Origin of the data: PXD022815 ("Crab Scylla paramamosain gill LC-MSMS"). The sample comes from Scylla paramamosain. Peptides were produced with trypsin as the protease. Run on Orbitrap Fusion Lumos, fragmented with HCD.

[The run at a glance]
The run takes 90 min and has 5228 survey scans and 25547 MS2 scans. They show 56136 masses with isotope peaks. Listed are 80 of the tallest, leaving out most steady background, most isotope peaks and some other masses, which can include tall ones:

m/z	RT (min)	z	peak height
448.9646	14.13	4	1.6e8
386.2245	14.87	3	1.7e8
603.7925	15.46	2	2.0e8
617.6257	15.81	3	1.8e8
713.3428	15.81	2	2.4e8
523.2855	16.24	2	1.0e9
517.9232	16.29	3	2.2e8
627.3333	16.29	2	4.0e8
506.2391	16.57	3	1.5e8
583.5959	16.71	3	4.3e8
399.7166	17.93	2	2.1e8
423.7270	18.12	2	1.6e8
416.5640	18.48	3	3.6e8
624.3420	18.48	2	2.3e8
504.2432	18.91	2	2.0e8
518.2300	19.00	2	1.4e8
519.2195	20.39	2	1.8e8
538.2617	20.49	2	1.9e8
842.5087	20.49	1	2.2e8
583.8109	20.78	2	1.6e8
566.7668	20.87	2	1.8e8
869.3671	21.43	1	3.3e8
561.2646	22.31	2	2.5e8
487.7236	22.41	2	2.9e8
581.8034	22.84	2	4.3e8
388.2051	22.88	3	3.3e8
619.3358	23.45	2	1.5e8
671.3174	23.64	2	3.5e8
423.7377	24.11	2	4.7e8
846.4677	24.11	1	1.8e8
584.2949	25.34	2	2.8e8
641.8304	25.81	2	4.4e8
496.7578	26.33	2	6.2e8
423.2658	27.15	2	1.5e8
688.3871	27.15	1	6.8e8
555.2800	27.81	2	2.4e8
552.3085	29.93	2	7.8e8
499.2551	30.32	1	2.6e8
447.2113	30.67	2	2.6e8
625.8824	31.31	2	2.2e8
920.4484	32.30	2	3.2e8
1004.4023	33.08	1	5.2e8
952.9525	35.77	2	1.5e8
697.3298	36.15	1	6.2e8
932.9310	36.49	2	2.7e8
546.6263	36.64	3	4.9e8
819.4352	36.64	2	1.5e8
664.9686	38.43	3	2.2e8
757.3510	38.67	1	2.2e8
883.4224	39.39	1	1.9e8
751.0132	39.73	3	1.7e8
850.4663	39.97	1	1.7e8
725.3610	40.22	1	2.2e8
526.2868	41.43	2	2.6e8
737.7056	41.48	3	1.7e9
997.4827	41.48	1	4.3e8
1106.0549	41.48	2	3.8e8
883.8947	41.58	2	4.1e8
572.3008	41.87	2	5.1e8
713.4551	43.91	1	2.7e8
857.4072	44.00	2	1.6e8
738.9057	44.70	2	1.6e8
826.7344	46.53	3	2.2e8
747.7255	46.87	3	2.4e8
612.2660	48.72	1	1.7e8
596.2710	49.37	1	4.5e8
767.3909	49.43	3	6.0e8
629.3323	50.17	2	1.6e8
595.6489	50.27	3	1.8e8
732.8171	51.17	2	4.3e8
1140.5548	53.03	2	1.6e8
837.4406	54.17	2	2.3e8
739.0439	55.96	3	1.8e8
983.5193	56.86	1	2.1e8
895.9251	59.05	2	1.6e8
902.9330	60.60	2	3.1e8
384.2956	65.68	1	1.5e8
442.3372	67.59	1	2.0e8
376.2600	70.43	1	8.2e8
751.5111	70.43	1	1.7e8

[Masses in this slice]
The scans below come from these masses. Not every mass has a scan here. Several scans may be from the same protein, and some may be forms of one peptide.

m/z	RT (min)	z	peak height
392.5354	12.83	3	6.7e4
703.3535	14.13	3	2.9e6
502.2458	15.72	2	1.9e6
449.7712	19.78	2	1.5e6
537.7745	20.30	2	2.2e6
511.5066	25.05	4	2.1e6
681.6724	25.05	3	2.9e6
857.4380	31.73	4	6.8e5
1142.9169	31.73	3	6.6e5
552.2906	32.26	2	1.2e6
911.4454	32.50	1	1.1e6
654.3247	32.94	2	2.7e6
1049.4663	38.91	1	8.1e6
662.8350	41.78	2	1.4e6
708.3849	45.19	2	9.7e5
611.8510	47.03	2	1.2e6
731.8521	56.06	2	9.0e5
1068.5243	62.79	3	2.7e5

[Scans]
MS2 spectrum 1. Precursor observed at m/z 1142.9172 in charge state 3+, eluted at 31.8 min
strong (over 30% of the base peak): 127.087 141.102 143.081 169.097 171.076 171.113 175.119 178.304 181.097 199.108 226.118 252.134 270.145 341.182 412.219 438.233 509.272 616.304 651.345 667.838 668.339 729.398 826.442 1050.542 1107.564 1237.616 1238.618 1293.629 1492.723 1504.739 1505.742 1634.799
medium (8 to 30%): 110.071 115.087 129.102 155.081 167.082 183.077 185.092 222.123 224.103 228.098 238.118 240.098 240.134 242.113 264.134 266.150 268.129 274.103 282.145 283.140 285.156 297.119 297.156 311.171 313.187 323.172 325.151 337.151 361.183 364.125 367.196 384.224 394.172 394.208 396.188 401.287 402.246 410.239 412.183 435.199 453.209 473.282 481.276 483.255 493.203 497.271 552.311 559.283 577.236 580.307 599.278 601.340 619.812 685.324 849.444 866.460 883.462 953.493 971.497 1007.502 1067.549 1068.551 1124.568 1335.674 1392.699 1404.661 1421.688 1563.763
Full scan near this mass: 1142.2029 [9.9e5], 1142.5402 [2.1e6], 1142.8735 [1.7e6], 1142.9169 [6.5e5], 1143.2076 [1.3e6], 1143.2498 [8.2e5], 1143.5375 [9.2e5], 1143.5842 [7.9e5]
Peak annotations: nothing assigned
Suggested sequence: no peptide assigned

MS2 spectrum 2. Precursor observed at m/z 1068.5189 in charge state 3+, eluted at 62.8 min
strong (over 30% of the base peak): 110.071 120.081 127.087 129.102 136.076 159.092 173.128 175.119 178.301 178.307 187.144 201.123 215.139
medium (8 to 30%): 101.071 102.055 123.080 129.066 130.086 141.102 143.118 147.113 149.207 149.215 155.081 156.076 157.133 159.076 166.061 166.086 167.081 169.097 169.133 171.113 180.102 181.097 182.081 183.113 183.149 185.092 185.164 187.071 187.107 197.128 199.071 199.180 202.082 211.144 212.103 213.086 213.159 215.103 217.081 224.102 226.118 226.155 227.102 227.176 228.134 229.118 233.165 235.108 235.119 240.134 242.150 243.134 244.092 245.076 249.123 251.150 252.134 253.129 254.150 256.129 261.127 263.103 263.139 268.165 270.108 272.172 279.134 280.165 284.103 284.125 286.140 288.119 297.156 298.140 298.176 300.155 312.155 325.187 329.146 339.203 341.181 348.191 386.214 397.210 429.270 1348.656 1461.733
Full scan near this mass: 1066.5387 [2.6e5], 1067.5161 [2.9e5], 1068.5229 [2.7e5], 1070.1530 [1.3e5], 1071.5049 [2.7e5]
Peak annotations: nothing assigned
Suggested sequence: no reliable match

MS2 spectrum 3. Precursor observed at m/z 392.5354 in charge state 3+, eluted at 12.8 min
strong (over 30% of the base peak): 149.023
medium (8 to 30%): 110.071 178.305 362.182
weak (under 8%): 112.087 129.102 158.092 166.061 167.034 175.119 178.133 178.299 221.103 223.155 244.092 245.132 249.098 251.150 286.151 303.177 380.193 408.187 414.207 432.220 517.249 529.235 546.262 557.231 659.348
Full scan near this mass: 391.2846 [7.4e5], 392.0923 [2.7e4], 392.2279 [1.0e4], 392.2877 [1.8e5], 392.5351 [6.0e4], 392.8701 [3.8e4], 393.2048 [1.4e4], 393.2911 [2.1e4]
Peak annotations: y(1) +R (175.119) | y(2) +Q (303.177) | y(3) +E (432.220) | y(4) +N (546.262) | y(5) +L (659.348) | b(2) +HL (251.150) | b(3) +E (380.193) | b(4) +H (517.249) | y(1)-NH3 (158.092) | y(2)-NH3 (286.151) | y(3)-H2O (414.207) | y(4)-NH3 (529.235) | b(3)-H2O (362.182) | a(2) (223.155) | immonium H (110.071) | immonium R-NH3 (112.087)
Suggested sequence: HLEHLNEQR, probability 0.99

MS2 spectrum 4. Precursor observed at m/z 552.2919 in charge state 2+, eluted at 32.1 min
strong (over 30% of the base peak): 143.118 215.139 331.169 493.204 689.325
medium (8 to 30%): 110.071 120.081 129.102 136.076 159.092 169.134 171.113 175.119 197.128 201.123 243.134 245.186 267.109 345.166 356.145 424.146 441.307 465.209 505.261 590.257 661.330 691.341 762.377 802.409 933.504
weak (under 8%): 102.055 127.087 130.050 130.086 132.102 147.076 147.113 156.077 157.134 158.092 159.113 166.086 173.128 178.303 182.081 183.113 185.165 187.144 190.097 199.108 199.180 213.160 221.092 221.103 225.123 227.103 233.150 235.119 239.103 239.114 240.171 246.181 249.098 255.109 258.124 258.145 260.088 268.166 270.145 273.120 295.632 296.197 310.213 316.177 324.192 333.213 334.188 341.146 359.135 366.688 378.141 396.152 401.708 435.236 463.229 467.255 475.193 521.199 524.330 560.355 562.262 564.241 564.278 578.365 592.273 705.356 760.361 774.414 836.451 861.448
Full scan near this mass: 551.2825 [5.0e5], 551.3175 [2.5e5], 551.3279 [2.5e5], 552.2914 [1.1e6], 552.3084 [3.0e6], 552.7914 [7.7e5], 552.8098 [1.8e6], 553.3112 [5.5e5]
Peak annotations: y(1) +K (147.113) | y(2) +V (246.181) | y(3) +S (333.213) | y(5) +GD (505.261) | y(6) +W (691.341) | y(7) +A (762.377) | y(8) +V (861.448) | b(2) +EL (243.134) | y(1)-H2O (129.102) | y(1)-NH3 (130.086) | b(2)-H2O (225.123) | b(3)-H2O (324.192) | a(1) (102.055) | a(2) (215.139) | immonium W (159.092)
Suggested sequence: ELVAWGDSVK, probability 0.99

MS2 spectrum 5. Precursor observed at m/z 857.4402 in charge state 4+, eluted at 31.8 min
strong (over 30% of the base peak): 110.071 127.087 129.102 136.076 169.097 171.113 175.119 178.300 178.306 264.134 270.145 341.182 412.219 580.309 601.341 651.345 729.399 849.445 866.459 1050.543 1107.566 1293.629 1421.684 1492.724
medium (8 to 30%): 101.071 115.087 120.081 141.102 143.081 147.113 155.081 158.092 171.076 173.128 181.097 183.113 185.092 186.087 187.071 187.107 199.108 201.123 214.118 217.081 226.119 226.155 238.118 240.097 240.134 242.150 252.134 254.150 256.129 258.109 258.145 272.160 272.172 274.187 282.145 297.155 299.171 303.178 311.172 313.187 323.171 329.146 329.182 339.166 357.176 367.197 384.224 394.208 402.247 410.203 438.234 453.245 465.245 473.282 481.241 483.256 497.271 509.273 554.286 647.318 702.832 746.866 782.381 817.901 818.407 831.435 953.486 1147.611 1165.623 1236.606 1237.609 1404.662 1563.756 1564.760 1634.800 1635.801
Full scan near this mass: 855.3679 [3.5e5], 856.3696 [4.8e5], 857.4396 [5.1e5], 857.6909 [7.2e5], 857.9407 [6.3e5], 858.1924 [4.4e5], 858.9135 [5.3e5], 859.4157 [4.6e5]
Peak annotations: nothing assigned
Suggested sequence: unknown

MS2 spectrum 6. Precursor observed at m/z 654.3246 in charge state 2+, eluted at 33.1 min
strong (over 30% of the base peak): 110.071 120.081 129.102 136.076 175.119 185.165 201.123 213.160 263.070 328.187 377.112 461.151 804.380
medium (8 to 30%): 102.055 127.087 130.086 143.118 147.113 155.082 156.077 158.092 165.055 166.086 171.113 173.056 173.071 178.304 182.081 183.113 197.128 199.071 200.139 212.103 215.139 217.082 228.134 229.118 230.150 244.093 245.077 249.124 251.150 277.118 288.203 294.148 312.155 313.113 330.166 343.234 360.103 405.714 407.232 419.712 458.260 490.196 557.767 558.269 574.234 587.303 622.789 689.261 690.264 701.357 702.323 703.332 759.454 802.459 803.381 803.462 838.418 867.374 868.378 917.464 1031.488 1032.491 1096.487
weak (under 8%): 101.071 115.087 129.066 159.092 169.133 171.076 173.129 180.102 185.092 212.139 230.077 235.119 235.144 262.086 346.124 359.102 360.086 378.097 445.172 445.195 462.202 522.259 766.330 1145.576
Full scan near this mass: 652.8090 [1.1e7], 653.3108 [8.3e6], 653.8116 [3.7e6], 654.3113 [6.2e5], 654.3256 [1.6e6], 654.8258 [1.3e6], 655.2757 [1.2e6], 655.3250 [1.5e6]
Peak annotations: y(1) +K (147.113) | y(2) +M[Oxidation] (294.148) | y(3) +L (407.232) | y(4) +D (522.259) | y(6) +DE (766.330) | y(7) +T (867.374) | b(2) +VL (213.160) | b(3) +D (328.187) | y(1)-H2O (129.102) | y(1)-NH3 (130.086) | y(2)-CH4SO (230.150) | y(2)-NH3 (277.118) | y(3)-CH4SO (343.234) | y(4)-CH4SO (458.260) | y(5)-CH4SO (587.303) | y(7)-CH4SO (803.381) | y(9)-CH4SO (1031.488) | a(2) (185.165) | immonium E (102.055)
Suggested sequence: VLDITDEDLM[Oxidation]K, probability 0.99

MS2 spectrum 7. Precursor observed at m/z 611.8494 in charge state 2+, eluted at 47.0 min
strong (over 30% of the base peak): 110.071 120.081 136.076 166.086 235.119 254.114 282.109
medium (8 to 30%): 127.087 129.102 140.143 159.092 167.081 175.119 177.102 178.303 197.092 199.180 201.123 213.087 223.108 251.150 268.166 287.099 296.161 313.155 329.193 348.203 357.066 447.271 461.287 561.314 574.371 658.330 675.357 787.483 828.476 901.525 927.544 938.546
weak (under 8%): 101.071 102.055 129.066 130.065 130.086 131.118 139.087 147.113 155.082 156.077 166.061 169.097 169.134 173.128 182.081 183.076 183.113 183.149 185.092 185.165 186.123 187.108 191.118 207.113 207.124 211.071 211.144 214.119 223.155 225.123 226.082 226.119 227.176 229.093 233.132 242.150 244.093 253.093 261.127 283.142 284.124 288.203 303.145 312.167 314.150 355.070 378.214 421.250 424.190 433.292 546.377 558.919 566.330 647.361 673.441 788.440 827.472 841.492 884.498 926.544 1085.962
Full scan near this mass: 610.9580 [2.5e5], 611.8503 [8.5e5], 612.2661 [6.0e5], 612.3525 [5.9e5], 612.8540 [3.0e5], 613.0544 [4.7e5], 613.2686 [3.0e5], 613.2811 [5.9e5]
Peak annotations: y(1) +F (166.086) | y(2) +G (223.108) | b(2) +LL (227.176) | b(4) +PH (461.287) | b(5) +I (574.371) | b(6) +V (673.441) | b(7) +N (787.483) | b(8) +N (901.525) | b(8)-NH3 (884.498) | a(2) (199.180) | a(4) (433.292) | a(5) (546.377) | LPH internal (348.203) | PHIV internal (447.271) | PHIVN internal (561.314) | PHIVNN internal (675.357) | immonium H (110.071) | immonium F (120.081)
Suggested sequence: LLPHIVNNVGF, probability 0.90

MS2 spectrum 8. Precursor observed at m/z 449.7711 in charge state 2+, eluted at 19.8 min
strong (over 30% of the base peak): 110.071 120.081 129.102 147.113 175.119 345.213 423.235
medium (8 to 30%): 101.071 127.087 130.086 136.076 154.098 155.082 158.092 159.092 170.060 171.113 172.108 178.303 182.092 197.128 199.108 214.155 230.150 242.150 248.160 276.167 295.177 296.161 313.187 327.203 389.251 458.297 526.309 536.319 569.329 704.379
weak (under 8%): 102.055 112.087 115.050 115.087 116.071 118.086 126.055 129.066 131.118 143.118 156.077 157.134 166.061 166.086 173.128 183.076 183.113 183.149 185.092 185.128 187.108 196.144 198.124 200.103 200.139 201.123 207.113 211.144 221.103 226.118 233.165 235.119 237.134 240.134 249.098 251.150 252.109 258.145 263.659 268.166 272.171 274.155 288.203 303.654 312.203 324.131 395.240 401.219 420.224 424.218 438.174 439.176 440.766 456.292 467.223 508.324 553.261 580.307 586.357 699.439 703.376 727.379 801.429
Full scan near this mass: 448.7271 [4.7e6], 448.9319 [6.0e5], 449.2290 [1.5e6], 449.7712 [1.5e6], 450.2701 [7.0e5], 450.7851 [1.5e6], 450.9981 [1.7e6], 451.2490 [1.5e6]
Peak annotations: y(1) +K (147.113) | y(2) +T (248.160) | y(3) +P (345.213) | y(4) +I (458.297) | y(5) +Q (586.357) | y(6) +L (699.439) | b(2) +QA (200.103) | b(3) +L (313.187) | y(1)-H2O (129.102) | y(1)-NH3 (130.086) | y(2)-H2O (230.150) | y(3)-H2O (327.203) | y(5)-NH3 (569.329) | b(2)-H2O (182.092) | b(2)-NH3 (183.076) | b(3)-H2O (295.177) | b(3)-NH3 (296.161) | b(4)-H2O (423.235) | b(4)-NH3 (424.218) | b(5)-H2O (536.319) | a(1) (101.071) | a(2) (172.108) | prec-H2O 2+ (440.766)
Suggested sequence: QALQIPTK, probability 0.99

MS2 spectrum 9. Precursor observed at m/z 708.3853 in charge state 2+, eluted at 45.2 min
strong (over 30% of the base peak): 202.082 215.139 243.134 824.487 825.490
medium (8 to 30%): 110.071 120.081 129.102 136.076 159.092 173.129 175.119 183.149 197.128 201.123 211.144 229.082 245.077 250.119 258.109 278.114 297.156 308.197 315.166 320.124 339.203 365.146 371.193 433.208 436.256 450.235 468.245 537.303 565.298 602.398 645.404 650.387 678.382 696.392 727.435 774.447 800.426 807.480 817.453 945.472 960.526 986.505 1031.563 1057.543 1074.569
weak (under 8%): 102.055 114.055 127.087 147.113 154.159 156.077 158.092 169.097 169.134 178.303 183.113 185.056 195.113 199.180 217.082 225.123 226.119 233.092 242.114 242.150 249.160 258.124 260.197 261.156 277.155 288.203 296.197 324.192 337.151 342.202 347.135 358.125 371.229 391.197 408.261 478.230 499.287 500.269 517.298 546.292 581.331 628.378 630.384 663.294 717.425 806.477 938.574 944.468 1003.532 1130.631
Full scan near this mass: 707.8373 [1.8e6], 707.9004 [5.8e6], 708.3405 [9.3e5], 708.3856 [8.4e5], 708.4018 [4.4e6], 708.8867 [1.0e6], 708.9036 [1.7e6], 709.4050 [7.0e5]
Compared with scan 4, the neutral mass is about 312.19 Da heavier. Shared peaks include that scan's b(2). Shifted by that mass: scan 4's y(3) to 645.404 (y(5) here), y(5) to 817.453 (y(7) here), y(6) to 1003.532 (y(8) here), y(7) to 1074.569 (y(9) here).
Peak annotations: y(1) +R (175.119) | y(2) +L (288.203) | y(5) +SVK[Carbamyl] (645.404) | y(7) +GD (817.453) | y(8) +W (1003.532) | y(9) +A (1074.569) | b(2) +EL (243.134) | b(3) +V (342.202) | y(1)-NH3 (158.092) | y(5)-NH3 (628.378) | y(7)-NH3 (800.426) | y(8)-NH3 (986.505) | y(9)-NH3 (1057.543) | b(2)-H2O (225.123) | b(3)-H2O (324.192) | a(1) (102.055) | a(2) (215.139) | immonium W (159.092)
Suggested sequence: ELVAWGDSVK[Carbamyl]LR, probability 0.75

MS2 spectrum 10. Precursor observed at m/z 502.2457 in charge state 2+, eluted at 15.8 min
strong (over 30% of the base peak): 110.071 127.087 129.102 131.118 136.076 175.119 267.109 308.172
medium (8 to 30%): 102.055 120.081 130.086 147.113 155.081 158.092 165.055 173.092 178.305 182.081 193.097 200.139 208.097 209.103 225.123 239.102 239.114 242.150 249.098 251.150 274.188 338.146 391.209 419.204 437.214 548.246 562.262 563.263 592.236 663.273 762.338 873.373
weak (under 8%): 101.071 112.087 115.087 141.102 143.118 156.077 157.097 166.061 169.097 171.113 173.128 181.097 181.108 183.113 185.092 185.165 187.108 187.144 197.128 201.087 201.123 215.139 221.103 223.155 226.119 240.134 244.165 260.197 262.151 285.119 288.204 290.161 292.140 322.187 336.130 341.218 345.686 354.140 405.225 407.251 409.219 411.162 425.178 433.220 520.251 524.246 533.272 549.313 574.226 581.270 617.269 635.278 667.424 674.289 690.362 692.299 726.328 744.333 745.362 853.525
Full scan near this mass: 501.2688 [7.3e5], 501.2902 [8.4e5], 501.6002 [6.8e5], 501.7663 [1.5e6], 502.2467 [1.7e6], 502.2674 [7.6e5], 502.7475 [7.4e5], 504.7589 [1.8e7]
Peak annotations: y(1) +Y (182.081) | y(2) +G (239.102) | y(5) +HES (592.236) | y(6) +A (663.273) | y(7) +V (762.338) | b(2) +LQ (242.150) | b(3) +V (341.218) | b(5) +AH (549.313) | y(5)-H2O (574.226) | y(7)-H2O (744.333) | y(8)-NH3 (873.373) | b(2)-NH3 (225.123) | VAH internal (308.172) | HES-H2O internal (336.130) | AHE internal (338.146) | HES internal (354.140) | HESG internal (411.162) | AHES internal (425.178) | VAHE internal (437.214) | immonium Q (101.071) | immonium E (102.055) | immonium H (110.071) | immonium Y (136.076)
Suggested sequence: LQVAHESGY, probability 0.99

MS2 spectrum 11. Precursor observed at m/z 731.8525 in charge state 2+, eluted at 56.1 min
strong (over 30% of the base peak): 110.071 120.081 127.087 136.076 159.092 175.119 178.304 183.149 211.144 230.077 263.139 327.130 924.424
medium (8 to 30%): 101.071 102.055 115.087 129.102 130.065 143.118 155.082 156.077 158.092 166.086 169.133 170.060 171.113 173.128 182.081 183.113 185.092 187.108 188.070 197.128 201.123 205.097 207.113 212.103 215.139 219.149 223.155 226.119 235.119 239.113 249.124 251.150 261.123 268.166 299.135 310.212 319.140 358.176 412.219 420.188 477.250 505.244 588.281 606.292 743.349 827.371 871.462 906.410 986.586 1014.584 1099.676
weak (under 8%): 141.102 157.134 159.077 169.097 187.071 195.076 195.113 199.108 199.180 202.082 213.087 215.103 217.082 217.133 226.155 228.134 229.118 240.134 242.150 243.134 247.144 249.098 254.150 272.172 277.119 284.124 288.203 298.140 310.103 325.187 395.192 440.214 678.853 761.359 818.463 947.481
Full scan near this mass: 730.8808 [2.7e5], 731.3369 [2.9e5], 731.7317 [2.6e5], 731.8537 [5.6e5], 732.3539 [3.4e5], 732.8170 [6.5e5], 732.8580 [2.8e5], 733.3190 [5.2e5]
Peak annotations: y(1) +Y (182.081) | y(2) +H (319.140) | y(3) +T (420.188) | y(6) +PYF (827.371) | y(7) +P (924.424) | b(2) +DN (230.077) | b(3) +P (327.130) | b(4) +L (440.214) | y(7)-H2O (906.410) | b(3)-NH3 (310.103) | a(2) (202.082) | a(3) (299.135) | a(4) (412.219) | PLV internal (310.212) | NPL internal (325.187) | PPY internal (358.176) | PPYF internal (505.244) | PPYFT internal (606.292) | PPYFTH internal (743.349) | immonium H (110.071) | immonium F (120.081) | immonium Y (136.076)
Suggested sequence: DNPLVPPYFTHY, probability 0.99

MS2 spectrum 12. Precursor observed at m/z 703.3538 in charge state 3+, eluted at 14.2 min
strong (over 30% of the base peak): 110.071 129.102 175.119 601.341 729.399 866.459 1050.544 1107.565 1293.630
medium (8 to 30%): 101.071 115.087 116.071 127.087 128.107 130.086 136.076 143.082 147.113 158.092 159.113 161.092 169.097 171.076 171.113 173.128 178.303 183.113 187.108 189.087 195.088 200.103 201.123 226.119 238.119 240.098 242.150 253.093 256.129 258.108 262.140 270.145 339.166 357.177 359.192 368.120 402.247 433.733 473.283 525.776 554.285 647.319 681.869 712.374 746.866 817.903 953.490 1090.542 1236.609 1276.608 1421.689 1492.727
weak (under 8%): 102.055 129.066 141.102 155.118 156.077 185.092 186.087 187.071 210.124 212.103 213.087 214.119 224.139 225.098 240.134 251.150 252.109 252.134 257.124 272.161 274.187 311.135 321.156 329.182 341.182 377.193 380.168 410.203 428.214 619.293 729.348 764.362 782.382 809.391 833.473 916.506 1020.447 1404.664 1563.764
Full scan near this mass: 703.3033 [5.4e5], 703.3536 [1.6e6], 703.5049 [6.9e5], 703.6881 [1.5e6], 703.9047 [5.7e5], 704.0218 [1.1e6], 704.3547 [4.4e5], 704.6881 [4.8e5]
Peak annotations: y(1) +R (175.119) | y(2) +V (274.187) | y(3) +Q (402.247) | y(4) +A (473.283) | y(5) +Q (601.341) | y(6) +Q (729.399) | y(7) +H (866.459) | y(7) 2+ (433.733) | y(8) +S (953.490) | y(9) +P (1050.544) | y(9) 2+ (525.776) | y(10) +G (1107.565) | y(10) 2+ (554.285) | y(11) +E (1236.609) | y(12) +G (1293.630) | y(12) 2+ (647.319) | y(13) +Q (1421.689) | y(14) +A (1492.727) | y(14) 2+ (746.866) | y(15) +A (1563.764) | y(15) 2+ (782.382) | y(16) 2+ +A (817.903) | b(2) +VS (187.108) | y(1)-NH3 (158.092) | y(6)-NH3 (712.374) | y(10)-NH3 (1090.542) | y(12)-NH3 (1276.608) | y(13)-NH3 (1404.664) | b(2)-H2O (169.097) | b(3)-H2O (256.129) | b(4)-H2O (357.177) | b(17)-H2O 2+ (809.391) | a(2) (159.113) | AA-CO internal (115.087) | AA internal (143.082) | ST-CO internal (161.092) | ST-H2O internal (171.076) | VA internal (171.113) | TV-CO internal (173.128) | TV-H2O internal (183.113) | PS internal (185.092) | QG internal (186.087) | GE internal (187.071) | ST internal (189.087) | AQ internal (200.103) | TV internal (201.123) | AAA internal (214.119) | SH internal (225.098) | VAA internal (242.150) | QQ internal (257.124) | TVA internal (272.161) | STVA internal (359.192) | immonium Q (101.071) | immonium E (102.055) | immonium H (110.071)
Suggested sequence: VSSTVAAAQGEGPSHQQAQVR, probability 0.99

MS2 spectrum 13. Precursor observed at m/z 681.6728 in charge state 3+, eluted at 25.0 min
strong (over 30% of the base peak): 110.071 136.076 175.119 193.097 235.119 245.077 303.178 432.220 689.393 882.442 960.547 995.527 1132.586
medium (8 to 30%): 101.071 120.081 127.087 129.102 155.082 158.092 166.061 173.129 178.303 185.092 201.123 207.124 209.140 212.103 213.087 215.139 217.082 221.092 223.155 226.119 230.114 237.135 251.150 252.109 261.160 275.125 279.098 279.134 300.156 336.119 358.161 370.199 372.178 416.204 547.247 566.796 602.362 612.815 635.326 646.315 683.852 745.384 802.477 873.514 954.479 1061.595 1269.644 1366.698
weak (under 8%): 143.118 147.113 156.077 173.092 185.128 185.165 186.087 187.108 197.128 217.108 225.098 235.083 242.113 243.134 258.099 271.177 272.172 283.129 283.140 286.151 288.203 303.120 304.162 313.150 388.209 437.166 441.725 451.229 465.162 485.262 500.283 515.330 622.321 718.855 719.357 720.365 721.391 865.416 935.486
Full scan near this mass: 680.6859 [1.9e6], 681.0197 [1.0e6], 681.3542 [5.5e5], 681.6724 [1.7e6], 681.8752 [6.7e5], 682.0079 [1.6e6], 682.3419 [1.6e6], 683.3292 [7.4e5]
Peak annotations: y(1) +R (175.119) | y(2) +Q (303.178) | y(3) +E (432.220) | y(4) +D (547.247) | y(5) +V (646.315) | y(6) +V (745.384) | y(7) +H (882.442) | y(7) 2+ (441.725) | y(8) +I (995.527) | y(9) +H (1132.586) | y(9) 2+ (566.796) | y(10) +H (1269.644) | y(10) 2+ (635.326) | y(11) +P (1366.698) | y(11) 2+ (683.852) | b(2) +GY (221.092) | b(3) +D (336.119) | b(4) +E (465.162) | y(1)-NH3 (158.092) | y(2)-NH3 (286.151) | y(7)-NH3 (865.416) | a(2) (193.097) | a(4) (437.166) | VP internal (197.128) | PH-CO internal (207.124) | HV-CO internal (209.140) | EL-CO internal (215.139) | DE-CO internal (217.082) | HI-CO internal (223.155) | PH internal (235.119) | HV internal (237.135) | EL internal (243.134) | DE internal (245.077) | HI internal (251.150) | HH internal (275.125) | YD internal (279.098) | DEL internal (358.161) | PHH internal (372.178) | HHI internal (388.209) | HVVD internal (451.229) | PHHI internal (485.262) | PHHIH internal (622.321) | PHHIHV internal (721.391) | immonium Q (101.071) | immonium H (110.071) | immonium Y (136.076)
Suggested sequence: GYDELVPHHIHVVDEQR, probability 0.99

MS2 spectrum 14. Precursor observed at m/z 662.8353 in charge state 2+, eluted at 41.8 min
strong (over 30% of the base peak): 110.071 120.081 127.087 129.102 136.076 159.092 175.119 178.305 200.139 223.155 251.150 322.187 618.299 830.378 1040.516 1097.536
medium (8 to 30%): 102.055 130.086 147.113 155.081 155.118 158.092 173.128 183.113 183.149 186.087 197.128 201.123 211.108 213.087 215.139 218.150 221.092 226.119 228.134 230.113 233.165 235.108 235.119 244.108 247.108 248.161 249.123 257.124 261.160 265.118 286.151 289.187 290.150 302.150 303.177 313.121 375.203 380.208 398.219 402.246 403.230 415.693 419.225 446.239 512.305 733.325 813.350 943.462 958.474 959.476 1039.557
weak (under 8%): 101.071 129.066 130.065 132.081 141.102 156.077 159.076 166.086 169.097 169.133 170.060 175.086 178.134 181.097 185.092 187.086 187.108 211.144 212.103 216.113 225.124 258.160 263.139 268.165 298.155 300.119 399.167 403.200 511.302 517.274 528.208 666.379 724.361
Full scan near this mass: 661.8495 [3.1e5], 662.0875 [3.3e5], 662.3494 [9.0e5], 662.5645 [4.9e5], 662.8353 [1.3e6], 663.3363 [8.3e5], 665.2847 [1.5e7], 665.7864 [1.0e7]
Peak annotations: y(1) +R (175.119) | y(2) +Q (303.177) | y(4) +WE (618.299) | y(5) +D (733.325) | y(6) +P (830.378) | y(6) 2+ (415.693) | y(7) +L (943.462) | y(8) +P (1040.516) | y(9) +G (1097.536) | b(2) +NL (228.134) | y(1)-NH3 (158.092) | y(2)-NH3 (286.151) | y(6)-NH3 (813.350) | b(2)-NH3 (211.108) | a(2) (200.139) | LGP internal (268.165) | PDW internal (399.167) | PDWE internal (528.208) | immonium Q (101.071) | immonium E (102.055) | immonium W (159.092)
Suggested sequence: NLGPLPDWEQR, probability 0.99

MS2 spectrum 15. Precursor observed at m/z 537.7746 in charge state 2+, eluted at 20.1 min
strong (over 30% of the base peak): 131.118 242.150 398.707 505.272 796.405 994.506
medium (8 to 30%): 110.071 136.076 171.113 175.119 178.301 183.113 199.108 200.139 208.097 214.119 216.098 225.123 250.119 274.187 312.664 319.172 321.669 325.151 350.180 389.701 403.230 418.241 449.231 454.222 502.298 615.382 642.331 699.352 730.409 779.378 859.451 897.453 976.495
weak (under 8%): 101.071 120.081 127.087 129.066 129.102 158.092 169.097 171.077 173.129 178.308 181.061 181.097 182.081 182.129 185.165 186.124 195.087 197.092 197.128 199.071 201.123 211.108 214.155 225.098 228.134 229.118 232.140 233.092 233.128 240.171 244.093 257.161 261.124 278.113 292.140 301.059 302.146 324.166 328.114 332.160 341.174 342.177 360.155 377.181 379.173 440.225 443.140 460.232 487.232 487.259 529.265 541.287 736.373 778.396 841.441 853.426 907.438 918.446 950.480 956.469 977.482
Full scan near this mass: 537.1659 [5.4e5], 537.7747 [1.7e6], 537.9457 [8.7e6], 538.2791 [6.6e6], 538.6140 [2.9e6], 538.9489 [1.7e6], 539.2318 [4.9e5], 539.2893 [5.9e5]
Peak annotations: y(1) +R (175.119) | y(2) +V (274.187) | y(3) +E (403.230) | y(4) +V (502.298) | y(5) +L (615.382) | y(6) +D (730.409) | y(7) +E (859.451) | b(2) +TN (216.098) | y(1)-NH3 (158.092) | y(2)-NH3 (257.161) | y(7)-H2O (841.441) | y(8)-NH3 (956.469) | b(2)-NH3 (199.071) | b(3)-NH3 (328.114) | b(4)-NH3 (443.140) | prec-NH3 2+ (529.265)
Suggested sequence: TNEDLVEVR, probability 0.99

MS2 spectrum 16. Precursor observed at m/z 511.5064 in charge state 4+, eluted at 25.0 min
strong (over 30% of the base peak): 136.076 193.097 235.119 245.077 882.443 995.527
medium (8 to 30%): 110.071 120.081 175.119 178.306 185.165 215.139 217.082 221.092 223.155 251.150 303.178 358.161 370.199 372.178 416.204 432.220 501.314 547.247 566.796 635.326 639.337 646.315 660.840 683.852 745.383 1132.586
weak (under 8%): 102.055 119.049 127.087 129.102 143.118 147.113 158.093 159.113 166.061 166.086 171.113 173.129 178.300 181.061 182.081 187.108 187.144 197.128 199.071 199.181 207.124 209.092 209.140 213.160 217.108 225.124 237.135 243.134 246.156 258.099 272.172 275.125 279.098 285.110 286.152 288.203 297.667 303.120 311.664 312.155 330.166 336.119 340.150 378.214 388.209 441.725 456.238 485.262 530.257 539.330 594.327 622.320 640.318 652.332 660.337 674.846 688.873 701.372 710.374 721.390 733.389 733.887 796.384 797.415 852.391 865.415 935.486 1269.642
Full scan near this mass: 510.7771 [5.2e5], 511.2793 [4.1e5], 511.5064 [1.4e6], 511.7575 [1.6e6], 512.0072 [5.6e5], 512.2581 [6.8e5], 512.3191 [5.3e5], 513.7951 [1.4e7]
The same neutral mass as scan 13, in a different charge state and at about the same time. The peaks in common include scan 13's y(7), y(7) 2+, y(8), y(9), y(9) 2+, y(10), y(10) 2+ and y(11) 2+.
Peak annotations: y(1) +R (175.119) | y(2) +Q (303.178) | y(3) +E (432.220) | y(4) +D (547.247) | y(5) +V (646.315) | y(6) +V (745.383) | y(7) +H (882.443) | y(7) 2+ (441.725) | y(8) +I (995.527) | y(9) +H (1132.586) | y(9) 2+ (566.796) | y(10) +H (1269.642) | y(10) 2+ (635.326) | y(11) 2+ +P (683.852) | y(11) 3+ (456.238) | y(12) 2+ +V (733.389) | b(2) +GY (221.092) | b(3) +D (336.119) | y(1)-NH3 (158.093) | y(2)-NH3 (286.152) | y(7)-NH3 (865.415) | y(11)-H2O 2+ (674.846) | a(2) (193.097) | LV-CO internal (185.165) | VP internal (197.128) | PH-CO internal (207.124) | HV-CO internal (209.140) | LV internal (213.160) | EL-CO internal (215.139) | DE-CO internal (217.082) | HI-CO internal (223.155) | EL-H2O internal (225.124) | PH internal (235.119) | HV internal (237.135) | EL internal (243.134) | DE internal (245.077) | HI internal (251.150) | HH internal (275.125) | YD internal (279.098) | DEL-H2O internal (340.150) | DEL internal (358.161) | PHH internal (372.178) | HHI internal (388.209) | PHHI internal (485.262) | PHHIH internal (622.320) | PHHIHV internal (721.390) | immonium E (102.055) | immonium H (110.071) | immonium Y (136.076) | y(12) 2+ M+1 (733.887)
Suggested sequence: GYDELVPHHIHVVDEQR, probability 0.99

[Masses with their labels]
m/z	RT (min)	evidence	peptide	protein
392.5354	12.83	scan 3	HLEHLNEQR	Glycogen debranching enzyme (A0AAW0SGA8)
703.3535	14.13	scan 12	VSSTVAAAQGEGPSHQQAQVR	Glycogen debranching enzyme (A0AAW0SGA8)
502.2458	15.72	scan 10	LQVAHESGY	Glycogen debranching enzyme (A0AAW0SGA8)
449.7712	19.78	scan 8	QALQIPTK	60S acidic ribosomal protein P0 (A0AAW0TK62)
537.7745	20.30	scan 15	TNEDLVEVR	60S acidic ribosomal protein P0 (A0AAW0TK62)
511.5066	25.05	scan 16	GYDELVPHHIHVVDEQR	Glycogen debranching enzyme (A0AAW0SGA8)
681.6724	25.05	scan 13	GYDELVPHHIHVVDEQR	Glycogen debranching enzyme (A0AAW0SGA8)
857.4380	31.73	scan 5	no label	-
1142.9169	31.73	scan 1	no label	-
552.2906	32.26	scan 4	ELVAWGDSVK	Glycogen debranching enzyme (A0AAW0SGA8)
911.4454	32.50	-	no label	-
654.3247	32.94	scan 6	VLDITDEDLM[Oxidation]K	60S acidic ribosomal protein P0 (A0AAW0TK62)
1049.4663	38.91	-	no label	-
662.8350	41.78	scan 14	NLGPLPDWEQR	Glycogen debranching enzyme (A0AAW0SGA8)
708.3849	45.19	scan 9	ELVAWGDSVK[Carbamyl]LR (uncertain)	Glycogen debranching enzyme (A0AAW0SGA8), if the peptide is right
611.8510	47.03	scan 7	LLPHIVNNVGF	60S acidic ribosomal protein P0 (A0AAW0TK62)
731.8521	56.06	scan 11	DNPLVPPYFTHY	Glycogen debranching enzyme (A0AAW0SGA8)
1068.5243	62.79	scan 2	no label	-

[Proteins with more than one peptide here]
- Scans 3, 4, 10, 11, 12, 13, 14 and 16: 7 peptides of Glycogen debranching enzyme (O3P69_011987, A0AAW0SGA8). These scans cover residues 460-480, 614-633, 873-881, 918-929, 978-987 and 1154-1170 of its 1964 residues. Scan 9 may belong here too.
- Scans 6, 7, 8 and 15: 4 peptides of 60S acidic ribosomal protein P0 (O3P69_020150, A0AAW0TK62). These scans cover residues 78-88, 91-99, 139-146 and 203-213 of its 314 residues.